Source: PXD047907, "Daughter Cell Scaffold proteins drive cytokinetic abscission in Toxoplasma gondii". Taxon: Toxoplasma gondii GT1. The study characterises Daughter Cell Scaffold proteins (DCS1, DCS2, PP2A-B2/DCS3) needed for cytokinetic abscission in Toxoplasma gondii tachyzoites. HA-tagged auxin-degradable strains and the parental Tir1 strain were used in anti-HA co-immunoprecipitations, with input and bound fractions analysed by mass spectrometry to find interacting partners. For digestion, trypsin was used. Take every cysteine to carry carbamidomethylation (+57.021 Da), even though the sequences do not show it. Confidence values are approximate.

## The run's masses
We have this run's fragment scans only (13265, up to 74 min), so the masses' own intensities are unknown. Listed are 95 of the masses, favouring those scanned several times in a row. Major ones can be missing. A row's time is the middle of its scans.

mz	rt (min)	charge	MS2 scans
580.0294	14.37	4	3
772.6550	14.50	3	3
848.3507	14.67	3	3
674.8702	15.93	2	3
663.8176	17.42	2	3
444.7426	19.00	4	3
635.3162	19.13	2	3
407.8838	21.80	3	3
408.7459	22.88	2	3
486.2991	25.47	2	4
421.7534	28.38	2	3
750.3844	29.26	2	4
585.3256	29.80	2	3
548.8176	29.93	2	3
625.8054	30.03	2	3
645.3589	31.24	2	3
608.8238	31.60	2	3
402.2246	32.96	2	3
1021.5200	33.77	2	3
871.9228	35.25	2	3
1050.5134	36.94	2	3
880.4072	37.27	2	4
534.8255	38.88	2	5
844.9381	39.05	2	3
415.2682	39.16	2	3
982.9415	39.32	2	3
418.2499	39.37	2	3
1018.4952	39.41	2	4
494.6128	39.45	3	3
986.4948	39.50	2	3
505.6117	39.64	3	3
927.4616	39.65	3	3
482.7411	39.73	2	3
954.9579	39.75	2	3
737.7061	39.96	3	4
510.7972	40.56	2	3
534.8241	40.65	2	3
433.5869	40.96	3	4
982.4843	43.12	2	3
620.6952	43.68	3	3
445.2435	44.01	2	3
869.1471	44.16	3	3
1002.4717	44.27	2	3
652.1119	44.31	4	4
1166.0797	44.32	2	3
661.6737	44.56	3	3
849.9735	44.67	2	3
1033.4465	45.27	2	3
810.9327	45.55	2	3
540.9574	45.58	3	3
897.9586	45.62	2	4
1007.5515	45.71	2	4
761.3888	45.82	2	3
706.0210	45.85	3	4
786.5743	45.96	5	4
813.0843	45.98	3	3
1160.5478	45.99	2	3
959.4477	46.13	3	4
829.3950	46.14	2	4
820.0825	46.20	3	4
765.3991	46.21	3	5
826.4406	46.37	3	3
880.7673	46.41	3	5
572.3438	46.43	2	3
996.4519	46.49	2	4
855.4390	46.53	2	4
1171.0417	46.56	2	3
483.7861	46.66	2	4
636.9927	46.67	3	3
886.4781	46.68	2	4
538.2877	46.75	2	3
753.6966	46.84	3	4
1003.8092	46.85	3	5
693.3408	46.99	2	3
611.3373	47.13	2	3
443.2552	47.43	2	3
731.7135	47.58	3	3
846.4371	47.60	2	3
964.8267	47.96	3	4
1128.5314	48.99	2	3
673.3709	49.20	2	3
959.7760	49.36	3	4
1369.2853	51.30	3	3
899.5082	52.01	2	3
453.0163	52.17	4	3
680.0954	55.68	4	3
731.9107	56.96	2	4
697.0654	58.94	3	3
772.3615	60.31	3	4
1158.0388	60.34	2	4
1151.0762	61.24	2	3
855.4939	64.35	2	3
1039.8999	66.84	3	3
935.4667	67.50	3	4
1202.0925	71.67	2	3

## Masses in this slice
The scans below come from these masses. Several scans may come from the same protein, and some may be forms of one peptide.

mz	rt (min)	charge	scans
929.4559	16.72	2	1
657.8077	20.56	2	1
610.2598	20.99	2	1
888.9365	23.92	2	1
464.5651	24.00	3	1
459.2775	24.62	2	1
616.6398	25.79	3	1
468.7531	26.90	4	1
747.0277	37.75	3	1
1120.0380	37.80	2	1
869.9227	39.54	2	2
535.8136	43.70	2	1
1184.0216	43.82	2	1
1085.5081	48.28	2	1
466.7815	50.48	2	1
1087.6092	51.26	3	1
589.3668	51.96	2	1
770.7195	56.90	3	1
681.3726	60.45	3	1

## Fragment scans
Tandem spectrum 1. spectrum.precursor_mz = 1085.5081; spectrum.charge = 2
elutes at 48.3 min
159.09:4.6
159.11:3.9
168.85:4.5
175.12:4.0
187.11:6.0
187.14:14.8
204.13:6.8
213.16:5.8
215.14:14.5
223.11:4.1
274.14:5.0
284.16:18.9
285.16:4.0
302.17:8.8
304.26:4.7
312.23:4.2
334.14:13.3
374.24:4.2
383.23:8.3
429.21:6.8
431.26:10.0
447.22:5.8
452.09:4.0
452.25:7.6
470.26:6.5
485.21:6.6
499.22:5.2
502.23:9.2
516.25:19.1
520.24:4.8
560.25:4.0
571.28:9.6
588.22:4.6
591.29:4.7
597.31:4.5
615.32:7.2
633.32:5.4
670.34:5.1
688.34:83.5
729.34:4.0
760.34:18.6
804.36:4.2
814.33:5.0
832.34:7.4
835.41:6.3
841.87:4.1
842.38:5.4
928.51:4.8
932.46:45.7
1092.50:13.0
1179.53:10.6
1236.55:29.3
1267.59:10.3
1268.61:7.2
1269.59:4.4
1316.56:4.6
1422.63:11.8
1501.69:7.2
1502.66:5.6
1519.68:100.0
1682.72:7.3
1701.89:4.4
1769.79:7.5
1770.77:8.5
Peptide call: TLSVSYPWGSCPFPCGGLGK (very high, 99%)
Source protein: Tsp1 domain TSP12 (Precursor),related protein (TGGT1_279420, S7UHN0)
Explained peaks: 159.09 imm W; 187.11 y2-NH3; 187.14 a2; 204.13 y2; 215.14 b2; 274.14 int SVS; 284.16 b3-H2O; 302.17 b3; 374.24 y4; 383.23 b4-H2O; 431.26 y5; 470.26 b5-H2O; 588.22 int PWGSC; 591.29 y6; 633.32 b6-H2O; 688.34 y7; 760.34 y14²⁺; 835.41 y8; 841.87 y15²⁺; 842.38 y15²⁺ 13C; 932.46 y9; 1092.50 y10; 1179.53 y11; 1236.55 y12; 1422.63 y13; 1501.69 y14-H2O; 1502.66 y14-NH3; 1519.68 y14; 1682.72 y15; 1769.79 y16

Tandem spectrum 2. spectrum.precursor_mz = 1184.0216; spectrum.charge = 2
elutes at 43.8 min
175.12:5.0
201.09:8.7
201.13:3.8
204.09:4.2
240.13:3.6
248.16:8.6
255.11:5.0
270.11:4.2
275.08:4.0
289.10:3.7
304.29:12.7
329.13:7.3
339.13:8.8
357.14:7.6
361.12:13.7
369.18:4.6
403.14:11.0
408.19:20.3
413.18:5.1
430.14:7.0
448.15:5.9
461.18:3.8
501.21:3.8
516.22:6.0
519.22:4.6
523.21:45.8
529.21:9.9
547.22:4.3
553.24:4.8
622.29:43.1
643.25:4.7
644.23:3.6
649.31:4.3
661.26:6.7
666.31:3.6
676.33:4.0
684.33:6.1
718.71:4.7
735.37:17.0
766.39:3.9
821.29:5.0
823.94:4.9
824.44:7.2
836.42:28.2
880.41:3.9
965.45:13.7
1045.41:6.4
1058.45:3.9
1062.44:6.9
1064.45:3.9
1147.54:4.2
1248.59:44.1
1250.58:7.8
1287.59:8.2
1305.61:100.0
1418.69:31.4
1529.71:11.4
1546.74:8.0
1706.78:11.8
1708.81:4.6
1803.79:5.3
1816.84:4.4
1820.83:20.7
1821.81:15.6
Peptide call: AECSVNCQLGPWETIVDCTK (very high, 99%)
Source protein: Tsp1 domain TSP12 (Precursor),related protein (TGGT1_279420, S7UHN0)
Explained peaks: 201.09 b2; 248.16 y2; 275.08 int NC; 289.10 int CQ; 361.12 b3; 403.14 int NCQ; 408.19 y3; 430.14 b4-H2O; 448.15 b4; 461.18 int CSVN; 516.22 int NCQL; 519.22 a5; 523.21 y4; 529.21 b5-H2O; 547.22 b5; 622.29 y5; 643.25 b6-H2O; 644.23 b6-NH3; 661.26 b6; 735.37 y6; 821.29 b7; 836.42 y7; 965.45 y8; 1045.41 b9-NH3; 1062.44 b9; 1248.59 y10; 1287.59 y11-H2O; 1305.61 y11; 1418.69 y12; 1529.71 y13-NH3; 1546.74 y13; 1706.78 y14; 1803.79 y15-NH3; 1820.83 y15

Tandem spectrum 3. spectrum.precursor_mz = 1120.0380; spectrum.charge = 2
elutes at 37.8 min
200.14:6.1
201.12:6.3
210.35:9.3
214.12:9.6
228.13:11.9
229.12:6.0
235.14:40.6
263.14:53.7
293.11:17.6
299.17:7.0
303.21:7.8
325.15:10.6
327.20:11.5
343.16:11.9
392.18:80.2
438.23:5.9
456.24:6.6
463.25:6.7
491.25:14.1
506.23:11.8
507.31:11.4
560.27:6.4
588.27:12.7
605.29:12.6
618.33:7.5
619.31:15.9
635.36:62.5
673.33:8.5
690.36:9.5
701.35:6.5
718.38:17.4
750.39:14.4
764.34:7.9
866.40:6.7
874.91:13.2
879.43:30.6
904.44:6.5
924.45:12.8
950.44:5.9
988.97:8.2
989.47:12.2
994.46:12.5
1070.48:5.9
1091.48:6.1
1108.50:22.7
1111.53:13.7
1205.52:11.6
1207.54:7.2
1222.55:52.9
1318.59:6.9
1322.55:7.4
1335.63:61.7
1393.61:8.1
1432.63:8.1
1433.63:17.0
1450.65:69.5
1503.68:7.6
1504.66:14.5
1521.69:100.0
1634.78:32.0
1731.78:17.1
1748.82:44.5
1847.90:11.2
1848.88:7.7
Peptide call: VYEVNLADLNNDEDQGFRK (very high, 99%)
Source protein: Small ribosomal subunit protein eS1 (TGGT1_232710, A0A125YZM8)
Explained peaks: 200.14 int NL-CO; 201.12 int EV-CO; 214.12 int VN; 228.13 int NL; 229.12 int EV; 235.14 a2; 263.14 b2; 293.11 int YE; 299.17 int NLA; 303.21 y2; 325.15 int EVN-H2O; 327.20 int VNL; 343.16 int EVN; 392.18 b3; 456.24 int EVNL; 463.25 a4; 491.25 b4; 506.23 int YEVN; 588.27 b5-NH3; 605.29 b5; 618.33 y5-NH3; 635.36 y5; 701.35 b6-NH3; 718.38 b6; 750.39 y6; 866.40 y15-NH3²⁺; 874.91 y15²⁺; 879.43 y7; 904.44 b8; 924.45 y16²⁺; 988.97 y17²⁺; 989.47 y17²⁺ 13C; 994.46 y8; 1091.48 y9-NH3; 1108.50 y9; 1111.53 p-NH3²⁺; 1205.52 y10-NH3; 1222.55 y10; 1318.59 y11-NH3; 1335.63 y11; 1433.63 y12-NH3; 1450.65 y12; 1503.68 y13-H2O; 1504.66 y13-NH3; 1521.69 y13; 1634.78 y14; 1731.78 y15-NH3; 1748.82 y15; 1847.90 y16

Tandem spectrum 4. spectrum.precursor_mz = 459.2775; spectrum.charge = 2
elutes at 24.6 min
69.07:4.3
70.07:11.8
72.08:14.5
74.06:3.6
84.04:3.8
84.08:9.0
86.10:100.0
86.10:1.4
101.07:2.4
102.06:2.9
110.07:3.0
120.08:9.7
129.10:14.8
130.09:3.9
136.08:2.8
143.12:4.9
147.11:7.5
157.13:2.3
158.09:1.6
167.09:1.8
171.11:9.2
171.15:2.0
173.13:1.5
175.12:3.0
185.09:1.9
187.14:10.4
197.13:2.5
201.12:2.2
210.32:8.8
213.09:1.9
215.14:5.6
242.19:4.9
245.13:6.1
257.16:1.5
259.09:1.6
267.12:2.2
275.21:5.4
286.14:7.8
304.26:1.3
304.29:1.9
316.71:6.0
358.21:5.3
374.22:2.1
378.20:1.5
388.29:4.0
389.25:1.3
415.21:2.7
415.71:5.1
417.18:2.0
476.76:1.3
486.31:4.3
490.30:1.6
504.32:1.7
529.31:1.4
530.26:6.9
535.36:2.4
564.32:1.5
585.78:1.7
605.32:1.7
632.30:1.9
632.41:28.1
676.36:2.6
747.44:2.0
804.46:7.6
Peptide call: IGDPFLKK (very high, 99%)
Source protein: Small ribosomal subunit protein eS1 (TGGT1_232710, A0A125YZM8)
Explained peaks: 70.07 imm P; 84.08 imm K-NH3; 86.10 imm L/I; 120.08 imm F; 129.10 y1-H2O; 130.09 y1-NH3; 143.12 a2; 147.11 y1; 171.11 b2; 185.09 int DP-CO; 213.09 int DP; 242.19 int LK; 245.13 int PF; 275.21 y2; 286.14 b3; 316.71 y5²⁺; 358.21 int PFL; 374.22 y6²⁺; 388.29 y3; 417.18 int GDPF; 486.31 int PFLK; 530.26 b5; 535.36 y4; 632.41 y5; 747.44 y6; 804.46 y7

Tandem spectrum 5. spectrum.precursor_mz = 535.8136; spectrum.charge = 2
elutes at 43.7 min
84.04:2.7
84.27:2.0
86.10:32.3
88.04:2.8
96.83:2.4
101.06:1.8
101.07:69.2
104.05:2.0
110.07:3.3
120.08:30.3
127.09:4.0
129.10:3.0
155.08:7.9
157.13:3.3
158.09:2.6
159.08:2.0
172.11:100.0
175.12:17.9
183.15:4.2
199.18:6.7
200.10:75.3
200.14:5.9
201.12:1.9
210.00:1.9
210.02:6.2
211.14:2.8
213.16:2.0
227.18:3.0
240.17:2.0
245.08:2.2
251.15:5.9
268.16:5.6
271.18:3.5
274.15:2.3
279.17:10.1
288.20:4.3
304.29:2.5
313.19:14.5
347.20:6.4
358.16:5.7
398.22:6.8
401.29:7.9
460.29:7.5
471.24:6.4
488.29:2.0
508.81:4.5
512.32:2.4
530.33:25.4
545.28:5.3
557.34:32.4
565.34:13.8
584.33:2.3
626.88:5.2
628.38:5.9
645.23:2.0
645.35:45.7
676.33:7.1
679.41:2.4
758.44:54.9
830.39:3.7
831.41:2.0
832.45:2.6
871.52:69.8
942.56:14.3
Peptide call: unknown

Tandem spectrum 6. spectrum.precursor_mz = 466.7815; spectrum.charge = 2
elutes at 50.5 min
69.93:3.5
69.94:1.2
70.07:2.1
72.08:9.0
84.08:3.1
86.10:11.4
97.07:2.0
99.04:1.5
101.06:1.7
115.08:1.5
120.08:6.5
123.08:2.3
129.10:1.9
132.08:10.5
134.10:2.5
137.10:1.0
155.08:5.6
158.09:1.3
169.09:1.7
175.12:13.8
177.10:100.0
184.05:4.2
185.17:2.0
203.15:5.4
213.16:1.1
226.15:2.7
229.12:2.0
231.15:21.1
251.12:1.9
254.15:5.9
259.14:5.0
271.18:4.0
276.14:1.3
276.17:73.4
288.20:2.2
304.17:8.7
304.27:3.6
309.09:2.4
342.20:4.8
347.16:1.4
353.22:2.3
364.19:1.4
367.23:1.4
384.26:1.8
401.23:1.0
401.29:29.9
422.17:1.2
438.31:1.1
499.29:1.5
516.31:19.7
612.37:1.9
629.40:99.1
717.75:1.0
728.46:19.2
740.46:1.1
Peptide call: no confident match

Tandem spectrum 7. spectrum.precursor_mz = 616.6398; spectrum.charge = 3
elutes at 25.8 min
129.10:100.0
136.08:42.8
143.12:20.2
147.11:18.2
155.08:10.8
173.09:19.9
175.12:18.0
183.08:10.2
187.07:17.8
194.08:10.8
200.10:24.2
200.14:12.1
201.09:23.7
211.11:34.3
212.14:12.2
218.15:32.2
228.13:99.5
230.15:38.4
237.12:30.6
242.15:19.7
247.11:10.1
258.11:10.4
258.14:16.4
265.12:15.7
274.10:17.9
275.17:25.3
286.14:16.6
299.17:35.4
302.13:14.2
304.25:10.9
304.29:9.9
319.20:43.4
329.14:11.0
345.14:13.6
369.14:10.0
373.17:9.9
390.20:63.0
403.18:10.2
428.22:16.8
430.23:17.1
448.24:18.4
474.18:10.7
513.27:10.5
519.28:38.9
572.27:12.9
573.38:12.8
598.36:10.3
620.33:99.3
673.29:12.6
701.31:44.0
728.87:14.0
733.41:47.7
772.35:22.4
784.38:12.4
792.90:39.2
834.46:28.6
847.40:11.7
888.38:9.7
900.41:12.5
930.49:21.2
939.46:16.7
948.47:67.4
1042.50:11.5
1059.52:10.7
Peptide call: VQAESGEAQNTLTAETKA (very high, 99%)
Source protein: Small ribosomal subunit protein eS1 (TGGT1_232710, A0A125YZM8)
Explained peaks: 155.08 int TA-H2O; 173.09 int TA; 183.08 int AE-H2O; 187.07 int GE; 200.10 int QA; 200.14 a2; 201.09 int AE; 211.11 b2-NH3; 212.14 int TK-H2O; 218.15 y2; 228.13 b2; 230.15 int TK; 258.11 int GEA; 274.10 int ESG; 299.17 b3; 302.13 int TAE; 319.20 y3; 329.14 int QAE; 345.14 int AESG; 403.18 int TAET; 428.22 b4; 430.23 y4-H2O; 448.24 y4; 519.28 y5; 572.27 b6; 620.33 y6; 701.31 b7; 733.41 y7; 772.35 b8; 834.46 y8; 900.41 b9; 930.49 y9-H2O; 1059.52 y10-NH3

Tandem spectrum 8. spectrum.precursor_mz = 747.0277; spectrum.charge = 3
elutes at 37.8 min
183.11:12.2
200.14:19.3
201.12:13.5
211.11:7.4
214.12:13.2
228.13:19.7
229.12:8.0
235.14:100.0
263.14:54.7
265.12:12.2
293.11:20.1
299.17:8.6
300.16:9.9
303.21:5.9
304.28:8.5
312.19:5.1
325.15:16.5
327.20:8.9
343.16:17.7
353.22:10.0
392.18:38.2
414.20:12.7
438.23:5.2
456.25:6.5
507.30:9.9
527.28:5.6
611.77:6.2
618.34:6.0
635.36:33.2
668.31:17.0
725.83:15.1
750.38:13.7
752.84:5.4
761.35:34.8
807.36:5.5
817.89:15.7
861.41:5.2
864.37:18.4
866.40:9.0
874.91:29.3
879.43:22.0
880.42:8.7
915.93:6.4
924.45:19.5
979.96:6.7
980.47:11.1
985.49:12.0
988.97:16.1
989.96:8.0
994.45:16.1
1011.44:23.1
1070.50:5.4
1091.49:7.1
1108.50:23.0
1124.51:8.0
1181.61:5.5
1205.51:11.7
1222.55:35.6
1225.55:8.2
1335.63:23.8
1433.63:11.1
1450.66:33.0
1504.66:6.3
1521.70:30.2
Same neutral mass as scan 3, in a different charge state and at about the same time. Recurring here: scan 3's y9, y10, y11, y12, y13, y15²⁺, y16²⁺ and y17²⁺.
Peptide call: VYEVNLADLNNDEDQGFRK (very high, 99%)
Source protein: Small ribosomal subunit protein eS1 (TGGT1_232710, A0A125YZM8)
Explained peaks: 200.14 int NL-CO; 201.12 int EV-CO; 211.11 int EV-H2O; 214.12 int VN; 228.13 int NL; 229.12 int EV; 235.14 a2; 263.14 b2; 265.12 int YE-CO; 293.11 int YE; 299.17 int NLA; 300.16 int LAD; 303.21 y2; 325.15 int EVN-H2O; 327.20 int VNL; 343.16 int EVN; 392.18 b3; 414.20 int NLAD; 456.25 int EVNL; 507.30 y4; 611.77 y10²⁺; 618.34 y5-NH3; 635.36 y5; 668.31 y11²⁺; 725.83 y12²⁺; 750.38 y6; 752.84 y13-NH3²⁺; 761.35 y13²⁺; 817.89 y14²⁺; 861.41 y7-H2O; 866.40 y15-NH3²⁺; 874.91 y15²⁺; 879.43 y7; 915.93 y16-NH3²⁺; 924.45 y16²⁺; 979.96 y17-H2O²⁺; 980.47 y17-NH3²⁺; 988.97 y17²⁺; 994.45 y8; 1070.50 y18²⁺; 1091.49 y9-NH3; 1108.50 y9; 1205.51 y10-NH3; 1222.55 y10; 1335.63 y11; 1433.63 y12-NH3; 1450.66 y12; 1504.66 y13-NH3; 1521.70 y13

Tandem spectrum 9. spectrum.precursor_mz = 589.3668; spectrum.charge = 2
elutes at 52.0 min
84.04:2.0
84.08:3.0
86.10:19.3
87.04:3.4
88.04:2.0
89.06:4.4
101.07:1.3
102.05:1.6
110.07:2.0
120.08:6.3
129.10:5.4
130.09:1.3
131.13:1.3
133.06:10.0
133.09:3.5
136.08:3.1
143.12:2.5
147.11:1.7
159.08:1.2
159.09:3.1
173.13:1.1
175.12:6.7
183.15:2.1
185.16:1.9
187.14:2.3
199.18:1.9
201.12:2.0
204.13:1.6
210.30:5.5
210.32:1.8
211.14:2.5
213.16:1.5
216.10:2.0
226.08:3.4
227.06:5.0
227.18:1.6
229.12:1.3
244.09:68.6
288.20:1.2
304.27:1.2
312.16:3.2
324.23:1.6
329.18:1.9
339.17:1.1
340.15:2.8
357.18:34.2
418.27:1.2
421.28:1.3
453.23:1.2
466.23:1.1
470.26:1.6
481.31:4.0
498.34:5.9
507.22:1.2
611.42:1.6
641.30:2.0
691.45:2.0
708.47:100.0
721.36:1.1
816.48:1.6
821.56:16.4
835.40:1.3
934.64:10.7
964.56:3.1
Peptide call: DQLLPLPILR (very high, 99%)
Source protein: Uncharacterized protein (TGGT1_221690, S7UKA8)
Explained peaks: 84.04 imm Q-NH3; 86.10 imm L/I; 88.04 a1; 101.07 imm Q; 175.12 y1; 183.15 int LP-CO; 199.18 int LL-CO; 211.14 int LP; 216.10 a2; 226.08 b2-H2O; 227.06 b2-NH3; 227.18 int LL; 244.09 b2; 288.20 y2; 324.23 int LLP; 329.18 a3; 339.17 b3-H2O; 340.15 b3-NH3; 357.18 b3; 421.28 int LPLP; 453.23 b4-NH3; 470.26 b4; 481.31 y4-NH3; 498.34 y4; 611.42 y5; 691.45 y6-NH3; 708.47 y6; 821.56 y7; 934.64 y8

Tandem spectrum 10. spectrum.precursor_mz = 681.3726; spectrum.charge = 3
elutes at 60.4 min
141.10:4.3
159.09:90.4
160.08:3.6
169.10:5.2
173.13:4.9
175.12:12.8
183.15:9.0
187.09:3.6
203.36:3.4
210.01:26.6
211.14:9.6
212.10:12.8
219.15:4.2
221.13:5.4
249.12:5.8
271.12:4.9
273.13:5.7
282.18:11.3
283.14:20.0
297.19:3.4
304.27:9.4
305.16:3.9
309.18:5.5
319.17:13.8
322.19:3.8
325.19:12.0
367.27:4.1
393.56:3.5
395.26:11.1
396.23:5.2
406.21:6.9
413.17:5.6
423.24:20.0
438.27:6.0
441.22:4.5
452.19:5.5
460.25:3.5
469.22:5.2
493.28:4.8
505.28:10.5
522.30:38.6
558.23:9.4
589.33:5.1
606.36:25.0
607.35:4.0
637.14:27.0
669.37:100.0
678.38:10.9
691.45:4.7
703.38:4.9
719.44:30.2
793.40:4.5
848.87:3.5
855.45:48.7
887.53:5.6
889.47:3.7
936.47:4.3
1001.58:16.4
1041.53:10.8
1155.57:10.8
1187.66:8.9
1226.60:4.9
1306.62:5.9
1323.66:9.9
Peptide call: LPIAPNIPANWWFVTFR (very high, 99%)
Source protein: Tsp1 domain TSP12 (Precursor),related protein (TGGT1_279420, S7UHN0)
Explained peaks: 141.10 int AP-CO; 159.09 imm W; 169.10 int AP; 175.12 y1; 183.15 a2; 211.14 b2; 212.10 int PN; 221.13 int TF-CO; 249.12 int TF; 282.18 int PIA; 283.14 int APN; 305.16 y2-NH3; 322.19 y2; 325.19 int PNI; 367.27 a4; 395.26 b4; 396.23 int IAPN; 406.21 y3-NH3; 423.24 y3; 469.22 int PANW; 493.28 int PIAPN; 505.28 y4-NH3; 522.30 y4; 589.33 b6-NH3; 606.36 b6; 669.37 y5; 691.45 a7; 719.44 b7; 855.45 y6; 887.53 b9; 1001.58 b10; 1041.53 y7; 1155.57 y8; 1187.66 b11; 1226.60 y9; 1306.62 y10-NH3; 1323.66 y10

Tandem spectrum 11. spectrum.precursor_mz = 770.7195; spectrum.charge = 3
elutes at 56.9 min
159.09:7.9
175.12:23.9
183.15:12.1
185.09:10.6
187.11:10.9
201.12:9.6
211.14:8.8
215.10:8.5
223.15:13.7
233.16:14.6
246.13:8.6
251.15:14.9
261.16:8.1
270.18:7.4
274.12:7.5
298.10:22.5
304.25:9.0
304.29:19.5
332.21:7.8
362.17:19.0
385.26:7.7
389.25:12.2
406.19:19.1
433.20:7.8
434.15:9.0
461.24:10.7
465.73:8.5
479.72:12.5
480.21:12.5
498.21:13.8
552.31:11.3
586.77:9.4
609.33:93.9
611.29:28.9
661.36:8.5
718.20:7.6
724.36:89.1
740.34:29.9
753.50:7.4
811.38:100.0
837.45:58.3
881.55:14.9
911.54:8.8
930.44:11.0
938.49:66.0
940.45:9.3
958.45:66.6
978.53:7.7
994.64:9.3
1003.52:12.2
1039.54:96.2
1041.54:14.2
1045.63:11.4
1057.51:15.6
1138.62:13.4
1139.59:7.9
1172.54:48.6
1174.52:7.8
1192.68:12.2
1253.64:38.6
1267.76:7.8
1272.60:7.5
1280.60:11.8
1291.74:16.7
Peptide call: CHSLIEAFVDVTTLDGYTLR (very high, 99%)
Source protein: Small ribosomal subunit protein eS1 (TGGT1_232710, A0A125YZM8)
Explained peaks: 175.12 y1; 187.11 int VD-CO; 201.12 int SL; 215.10 int VD; 298.10 b2; 362.17 int FVD; 389.25 y3; 406.19 b7²⁺; 479.72 b8²⁺; 498.21 b4; 552.31 y4; 586.77 b10²⁺; 609.33 y5; 611.29 b5; 724.36 y6; 740.34 b6; 811.38 b7; 837.45 y7; 938.49 y8; 958.45 b8; 1039.54 y9; 1057.51 b9; 1138.62 y10; 1172.54 b10; 1253.64 y11

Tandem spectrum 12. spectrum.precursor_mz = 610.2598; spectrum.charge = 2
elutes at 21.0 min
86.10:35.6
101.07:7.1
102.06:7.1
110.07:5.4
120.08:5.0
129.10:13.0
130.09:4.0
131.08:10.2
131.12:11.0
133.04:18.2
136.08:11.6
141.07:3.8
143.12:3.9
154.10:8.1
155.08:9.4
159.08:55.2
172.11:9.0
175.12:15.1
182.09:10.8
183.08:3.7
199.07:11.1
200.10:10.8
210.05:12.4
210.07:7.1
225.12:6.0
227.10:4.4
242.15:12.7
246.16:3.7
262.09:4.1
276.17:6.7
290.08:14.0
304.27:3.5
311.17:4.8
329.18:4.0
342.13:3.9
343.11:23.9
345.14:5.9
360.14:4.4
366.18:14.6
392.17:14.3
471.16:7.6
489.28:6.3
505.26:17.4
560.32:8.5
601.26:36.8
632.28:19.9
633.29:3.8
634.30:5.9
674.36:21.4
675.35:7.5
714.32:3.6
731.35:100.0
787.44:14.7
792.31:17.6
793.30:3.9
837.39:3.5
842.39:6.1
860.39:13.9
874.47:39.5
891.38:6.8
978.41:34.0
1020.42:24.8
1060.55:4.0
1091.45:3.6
Peptide call: QACEPELGCR (very high, 99%)
Source protein: Tsp1 domain TSP12 (Precursor),related protein (TGGT1_279420, S7UHN0)
Explained peaks: 86.10 imm L/I; 101.07 a1; 102.06 imm E; 133.04 imm C(cam); 172.11 a2; 175.12 y1; 182.09 b2-H2O; 183.08 b2-NH3; 200.10 b2; 227.10 int EP; 262.09 int CE-CO; 290.08 int CE; 342.13 b3-H2O; 343.11 b3-NH3; 360.14 b3; 366.18 y6²⁺; 392.17 y3; 471.16 b4-H2O; 505.26 y4; 601.26 p-H2O²⁺; 634.30 y5; 714.32 y6-NH3; 731.35 y6; 842.39 y7-H2O; 860.39 y7; 1020.42 y8; 1091.45 y9

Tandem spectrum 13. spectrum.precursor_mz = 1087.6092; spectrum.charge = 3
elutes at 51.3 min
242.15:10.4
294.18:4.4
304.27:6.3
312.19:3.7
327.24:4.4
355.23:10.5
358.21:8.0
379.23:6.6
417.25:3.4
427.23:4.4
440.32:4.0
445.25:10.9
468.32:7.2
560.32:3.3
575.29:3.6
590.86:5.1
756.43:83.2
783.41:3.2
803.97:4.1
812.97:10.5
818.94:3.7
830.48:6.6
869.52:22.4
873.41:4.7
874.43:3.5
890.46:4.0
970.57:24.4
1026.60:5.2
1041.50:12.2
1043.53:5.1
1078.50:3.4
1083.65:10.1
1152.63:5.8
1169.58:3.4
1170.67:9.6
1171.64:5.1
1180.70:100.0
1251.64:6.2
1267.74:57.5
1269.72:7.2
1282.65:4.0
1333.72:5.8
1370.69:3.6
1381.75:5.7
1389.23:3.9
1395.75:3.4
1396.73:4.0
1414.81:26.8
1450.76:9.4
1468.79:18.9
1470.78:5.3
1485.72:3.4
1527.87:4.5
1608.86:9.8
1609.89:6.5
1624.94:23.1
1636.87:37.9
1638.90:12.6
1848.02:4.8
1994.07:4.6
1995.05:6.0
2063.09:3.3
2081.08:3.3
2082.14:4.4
Peptide call: GALLLQPHPVGSPGGSPAPLFSPLTLPVNAVTR (very high, 99%)
Source protein: Uncharacterized protein (TGGT1_221690, S7UKA8)
Explained peaks: 242.15 b3; 294.18 int PLT-H2O; 312.19 int PLT; 327.24 a4; 355.23 b4; 358.21 y3-NH3; 379.23 int PAPL; 440.32 a5; 445.25 int PLFS; 468.32 b5; 560.32 y5; 575.29 int PHPVGS; 590.86 y11²⁺; 756.43 y7; 803.97 y15-H2O²⁺; 812.97 y15²⁺; 818.94 b18²⁺; 830.48 b8; 869.52 y8; 970.57 y9; 1026.60 b10; 1170.67 b12; 1180.70 y11; 1381.75 b15; 1414.81 y13; 1450.76 b16-H2O; 1468.79 b16; 1527.87 y14; 1624.94 y15; 1636.87 b18; 1994.07 b21; 2063.09 b22-H2O

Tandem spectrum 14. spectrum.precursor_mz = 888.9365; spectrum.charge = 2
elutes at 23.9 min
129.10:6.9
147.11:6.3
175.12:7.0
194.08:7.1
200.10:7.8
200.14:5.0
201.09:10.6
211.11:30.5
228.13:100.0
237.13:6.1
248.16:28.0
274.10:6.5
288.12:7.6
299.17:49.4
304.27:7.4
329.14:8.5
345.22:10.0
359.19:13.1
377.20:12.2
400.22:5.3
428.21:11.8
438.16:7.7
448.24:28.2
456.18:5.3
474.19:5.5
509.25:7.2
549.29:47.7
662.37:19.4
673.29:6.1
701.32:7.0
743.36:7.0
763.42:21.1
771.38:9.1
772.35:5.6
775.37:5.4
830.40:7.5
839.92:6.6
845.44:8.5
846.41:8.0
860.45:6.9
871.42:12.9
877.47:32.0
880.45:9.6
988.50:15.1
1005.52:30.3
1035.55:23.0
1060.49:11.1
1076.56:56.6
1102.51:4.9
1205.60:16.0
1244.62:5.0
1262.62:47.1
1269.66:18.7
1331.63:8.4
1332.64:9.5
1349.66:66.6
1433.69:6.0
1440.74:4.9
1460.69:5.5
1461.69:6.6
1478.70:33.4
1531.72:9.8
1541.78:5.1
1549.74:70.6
Compared with scan 7, this peptide measures about 71.04 Da lighter. The peaks in common include that scan's b2, b3, b4, b7 and b8. Moved by the same mass: that scan's y2 to 147.11 (y1 here), y3 to 248.16 (y2 here), y4 to 377.20 (y3 here), y5 to 448.24 (y4 here), y6 to 549.29 (y5 here).
Peptide call: VQAESGEAQNTLTAETK (very high, 99%)
Source protein: Small ribosomal subunit protein eS1 (TGGT1_232710, A0A125YZM8)
Explained peaks: 129.10 y1-H2O; 147.11 y1; 200.10 int QA; 200.14 a2; 201.09 int AE; 211.11 b2-NH3; 228.13 b2; 248.16 y2; 274.10 int ESG; 288.12 int AES; 299.17 b3; 329.14 int QAE; 359.19 y3-H2O; 377.20 y3; 400.22 a4; 428.21 b4; 448.24 y4; 549.29 y5; 662.37 y6; 701.32 b7; 763.42 y7; 772.35 b8; 775.37 y15²⁺; 830.40 y16-H2O²⁺; 877.47 y8; 988.50 y9-NH3; 1005.52 y9; 1076.56 y10; 1205.60 y11; 1244.62 y12-H2O; 1262.62 y12; 1332.64 y13-NH3; 1349.66 y13; 1460.69 y14-H2O; 1461.69 y14-H2O 13C; 1478.70 y14; 1531.72 y15-H2O; 1549.74 y15

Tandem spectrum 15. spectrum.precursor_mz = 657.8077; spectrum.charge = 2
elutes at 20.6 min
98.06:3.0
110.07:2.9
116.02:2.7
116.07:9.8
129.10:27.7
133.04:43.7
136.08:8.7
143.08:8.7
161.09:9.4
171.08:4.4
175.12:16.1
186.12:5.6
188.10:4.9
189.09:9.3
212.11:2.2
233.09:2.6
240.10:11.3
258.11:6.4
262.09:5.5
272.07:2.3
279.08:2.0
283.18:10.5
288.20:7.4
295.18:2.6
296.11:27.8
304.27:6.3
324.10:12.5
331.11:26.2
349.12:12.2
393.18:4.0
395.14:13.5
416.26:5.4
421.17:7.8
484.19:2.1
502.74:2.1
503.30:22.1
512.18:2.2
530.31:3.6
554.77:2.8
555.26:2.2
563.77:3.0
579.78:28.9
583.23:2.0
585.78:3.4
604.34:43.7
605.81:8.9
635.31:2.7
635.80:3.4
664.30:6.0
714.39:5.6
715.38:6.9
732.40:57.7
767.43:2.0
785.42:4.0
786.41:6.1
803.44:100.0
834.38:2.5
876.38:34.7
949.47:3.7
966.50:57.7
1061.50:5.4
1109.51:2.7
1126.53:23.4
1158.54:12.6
Peptide call: STCYAQTSQIR (very high, 99%)
Source protein: Small ribosomal subunit protein eS1 (TGGT1_232710, A0A125YZM8)
Explained peaks: 133.04 imm C(cam); 136.08 imm Y; 161.09 a2; 171.08 b2-H2O; 175.12 y1; 189.09 b2; 262.09 int TC; 288.20 y2; 296.11 int CY-CO; 324.10 int CY; 331.11 b3-H2O; 349.12 b3; 395.14 int CYA; 416.26 y3; 484.19 a4; 503.30 y4; 512.18 b4; 554.77 y9-H2O²⁺; 555.26 y9-NH3²⁺; 563.77 y9²⁺; 604.34 y5; 714.39 y6-H2O; 715.38 y6-NH3; 732.40 y6; 785.42 y7-H2O; 786.41 y7-NH3; 803.44 y7; 949.47 y8-NH3; 966.50 y8; 1109.51 y9-NH3; 1126.53 y9

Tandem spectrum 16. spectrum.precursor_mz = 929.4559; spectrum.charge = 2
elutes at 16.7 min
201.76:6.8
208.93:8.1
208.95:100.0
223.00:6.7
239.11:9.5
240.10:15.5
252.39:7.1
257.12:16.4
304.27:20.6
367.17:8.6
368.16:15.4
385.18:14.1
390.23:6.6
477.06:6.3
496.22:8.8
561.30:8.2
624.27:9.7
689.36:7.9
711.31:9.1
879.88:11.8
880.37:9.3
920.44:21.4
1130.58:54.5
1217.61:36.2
Peptide call: QQQQQSPSGSLQASQQK (high, 90%)
Source protein: Sec1 family protein (TGGT1_295000, A0A125YMM8)
Explained peaks: 239.11 b2-H2O; 240.10 b2-NH3; 257.12 b2; 367.17 b3-H2O; 368.16 b3-NH3; 385.18 b3; 496.22 b4-NH3; 561.30 y5; 624.27 b5-NH3; 689.36 y6; 711.31 b6-NH3; 920.44 p-H2O²⁺; 1130.58 y11; 1217.61 y12

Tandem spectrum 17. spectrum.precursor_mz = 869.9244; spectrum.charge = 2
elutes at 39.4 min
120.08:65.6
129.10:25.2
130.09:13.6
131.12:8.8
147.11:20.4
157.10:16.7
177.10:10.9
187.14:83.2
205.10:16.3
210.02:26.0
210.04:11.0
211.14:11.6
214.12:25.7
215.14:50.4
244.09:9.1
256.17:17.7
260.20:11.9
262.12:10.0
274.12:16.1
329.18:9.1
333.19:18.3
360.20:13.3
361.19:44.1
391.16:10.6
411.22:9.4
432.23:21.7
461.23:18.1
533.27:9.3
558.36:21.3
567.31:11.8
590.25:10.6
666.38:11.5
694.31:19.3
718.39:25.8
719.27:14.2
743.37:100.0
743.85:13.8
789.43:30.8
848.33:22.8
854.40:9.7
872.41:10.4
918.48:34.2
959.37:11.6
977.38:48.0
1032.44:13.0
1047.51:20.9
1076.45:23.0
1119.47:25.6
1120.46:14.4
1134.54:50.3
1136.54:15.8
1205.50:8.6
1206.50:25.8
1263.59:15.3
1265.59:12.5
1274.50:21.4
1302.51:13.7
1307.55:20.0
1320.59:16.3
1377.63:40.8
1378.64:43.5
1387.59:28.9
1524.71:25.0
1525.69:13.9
Peptide call: TLFGGESEEACGGALLK (very high, 99%)
Source protein: Tsp1 domain TSP12 (Precursor),related protein (TGGT1_279420, S7UHN0)
Explained peaks: 120.08 imm F; 129.10 y1-H2O; 130.09 y1-NH3; 147.11 y1; 187.14 a2; 215.14 b2; 244.09 int GGE; 260.20 y2; 262.12 int FGG; 391.16 int FGGE; 558.36 y6; 718.39 y7; 789.43 y8; 918.48 y9; 1047.51 y10; 1134.54 y11; 1263.59 y12; 1377.63 y14; 1378.64 y14 13C; 1524.71 y15

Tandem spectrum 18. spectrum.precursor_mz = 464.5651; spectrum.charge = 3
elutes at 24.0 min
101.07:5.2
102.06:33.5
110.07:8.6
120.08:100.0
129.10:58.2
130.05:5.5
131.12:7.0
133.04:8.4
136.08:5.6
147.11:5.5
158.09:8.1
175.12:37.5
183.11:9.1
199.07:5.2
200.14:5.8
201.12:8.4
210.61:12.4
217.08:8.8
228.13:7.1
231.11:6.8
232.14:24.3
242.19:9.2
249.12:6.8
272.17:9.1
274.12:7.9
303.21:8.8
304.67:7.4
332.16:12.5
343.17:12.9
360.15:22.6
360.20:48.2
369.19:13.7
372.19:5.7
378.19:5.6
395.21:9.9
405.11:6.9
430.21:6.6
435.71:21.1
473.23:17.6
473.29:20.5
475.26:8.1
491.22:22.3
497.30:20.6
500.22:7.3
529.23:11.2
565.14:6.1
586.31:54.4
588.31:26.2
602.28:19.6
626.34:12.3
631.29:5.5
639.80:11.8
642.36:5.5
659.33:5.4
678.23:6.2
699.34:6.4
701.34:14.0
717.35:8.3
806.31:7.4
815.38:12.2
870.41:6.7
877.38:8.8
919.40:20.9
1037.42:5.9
Peptide call: IKLCCEDIQGR (very high, 99%)
Source protein: Small ribosomal subunit protein eS1 (TGGT1_232710, A0A125YZM8)
Explained peaks: 101.07 imm Q; 102.06 imm E; 133.04 imm C(cam); 158.09 y1-NH3; 175.12 y1; 232.14 y2; 242.19 b2; 343.17 y3-NH3; 360.20 y3; 405.11 int CED; 473.29 y4; 497.30 b4-H2O; 565.14 int CCED; 588.31 y5; 631.29 y10-NH3²⁺; 639.80 y10²⁺; 699.34 y6-H2O; 717.35 y6; 877.38 y7; 919.40 b7; 1037.42 y8

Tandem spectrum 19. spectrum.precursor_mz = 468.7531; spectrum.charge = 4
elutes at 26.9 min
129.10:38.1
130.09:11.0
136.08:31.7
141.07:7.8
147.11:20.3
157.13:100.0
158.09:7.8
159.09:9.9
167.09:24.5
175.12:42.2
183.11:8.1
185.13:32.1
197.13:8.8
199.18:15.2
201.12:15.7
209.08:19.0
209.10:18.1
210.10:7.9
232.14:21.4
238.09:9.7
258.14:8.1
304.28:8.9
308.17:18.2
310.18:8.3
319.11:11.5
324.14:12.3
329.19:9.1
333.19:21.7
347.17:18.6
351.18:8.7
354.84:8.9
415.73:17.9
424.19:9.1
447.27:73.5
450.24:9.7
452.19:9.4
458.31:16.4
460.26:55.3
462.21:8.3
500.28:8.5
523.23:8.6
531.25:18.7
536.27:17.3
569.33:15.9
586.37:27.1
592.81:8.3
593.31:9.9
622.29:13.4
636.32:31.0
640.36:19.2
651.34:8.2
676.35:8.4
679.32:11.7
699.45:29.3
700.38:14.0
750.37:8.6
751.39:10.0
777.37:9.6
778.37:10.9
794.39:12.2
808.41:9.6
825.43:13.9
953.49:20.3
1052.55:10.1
Peptide call: AILAENHAVGAGQAVHWK (high, 90%)
Source protein: Tsp1 domain TSP12 (Precursor),related protein (TGGT1_279420, S7UHN0)
Explained peaks: 129.10 y1-H2O; 130.09 y1-NH3; 147.11 y1; 157.13 a2; 159.09 imm W; 185.13 b2; 308.17 int HAV; 333.19 y2; 452.19 int AENH; 460.26 b9²⁺; 569.33 y4; 640.36 y5; 751.39 y6-NH3; 808.41 y7-NH3; 825.43 y7; 953.49 y9; 1052.55 y10

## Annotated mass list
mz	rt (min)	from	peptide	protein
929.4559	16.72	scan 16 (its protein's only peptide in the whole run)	QQQQQSPSGSLQASQQK	Sec1 family protein (A0A125YMM8) (rests on one peptide)
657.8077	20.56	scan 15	STCYAQTSQIR	Small ribosomal subunit protein eS1 (A0A125YZM8)
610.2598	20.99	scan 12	QACEPELGCR	Tsp1 domain TSP12 (Precursor),related protein (S7UHN0)
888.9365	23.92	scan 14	VQAESGEAQNTLTAETK	Small ribosomal subunit protein eS1 (A0A125YZM8)
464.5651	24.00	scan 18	IKLCCEDIQGR	Small ribosomal subunit protein eS1 (A0A125YZM8)
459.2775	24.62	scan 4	IGDPFLKK	Small ribosomal subunit protein eS1 (A0A125YZM8)
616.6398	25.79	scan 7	VQAESGEAQNTLTAETKA	Small ribosomal subunit protein eS1 (A0A125YZM8)
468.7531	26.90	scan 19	AILAENHAVGAGQAVHWK	Tsp1 domain TSP12 (Precursor),related protein (S7UHN0)
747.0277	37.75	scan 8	VYEVNLADLNNDEDQGFRK	Small ribosomal subunit protein eS1 (A0A125YZM8)
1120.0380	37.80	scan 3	VYEVNLADLNNDEDQGFRK	Small ribosomal subunit protein eS1 (A0A125YZM8)
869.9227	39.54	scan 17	TLFGGESEEACGGALLK	Tsp1 domain TSP12 (Precursor),related protein (S7UHN0)
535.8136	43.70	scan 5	unlabelled	-
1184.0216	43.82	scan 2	AECSVNCQLGPWETIVDCTK	Tsp1 domain TSP12 (Precursor),related protein (S7UHN0)
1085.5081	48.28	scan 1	TLSVSYPWGSCPFPCGGLGK	Tsp1 domain TSP12 (Precursor),related protein (S7UHN0)
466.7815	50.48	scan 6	unlabelled	-
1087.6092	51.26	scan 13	GALLLQPHPVGSPGGSPAPLFSPLTLPVNAVTR	Uncharacterized protein (S7UKA8)
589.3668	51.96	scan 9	DQLLPLPILR	Uncharacterized protein (S7UKA8)
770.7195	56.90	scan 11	CHSLIEAFVDVTTLDGYTLR	Small ribosomal subunit protein eS1 (A0A125YZM8)
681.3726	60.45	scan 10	LPIAPNIPANWWFVTFR	Tsp1 domain TSP12 (Precursor),related protein (S7UHN0)

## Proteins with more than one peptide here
- Scans 1, 2, 10, 12, 17 and 19: 6 peptides of Tsp1 domain TSP12 (Precursor),related protein (TGGT1_279420, S7UHN0). These scans cover residues 572-588, 635-651, 657-676, 737-746, 754-773 and 890-907 of its 1329 residues.
- Scans 3, 4, 7, 8, 11, 14, 15 and 18: 7 peptides of Small ribosomal subunit protein eS1 (TGGT1_232710, A0A125YZM8). These scans cover residues 20-27, 65-94, 117-136, 152-162 and 242-259 of its 259 residues.
- Scans 9 and 13: 2 peptides of Uncharacterized protein (TGGT1_221690, S7UKA8). These scans cover residues 538-547 and 926-958 of its 1410 residues.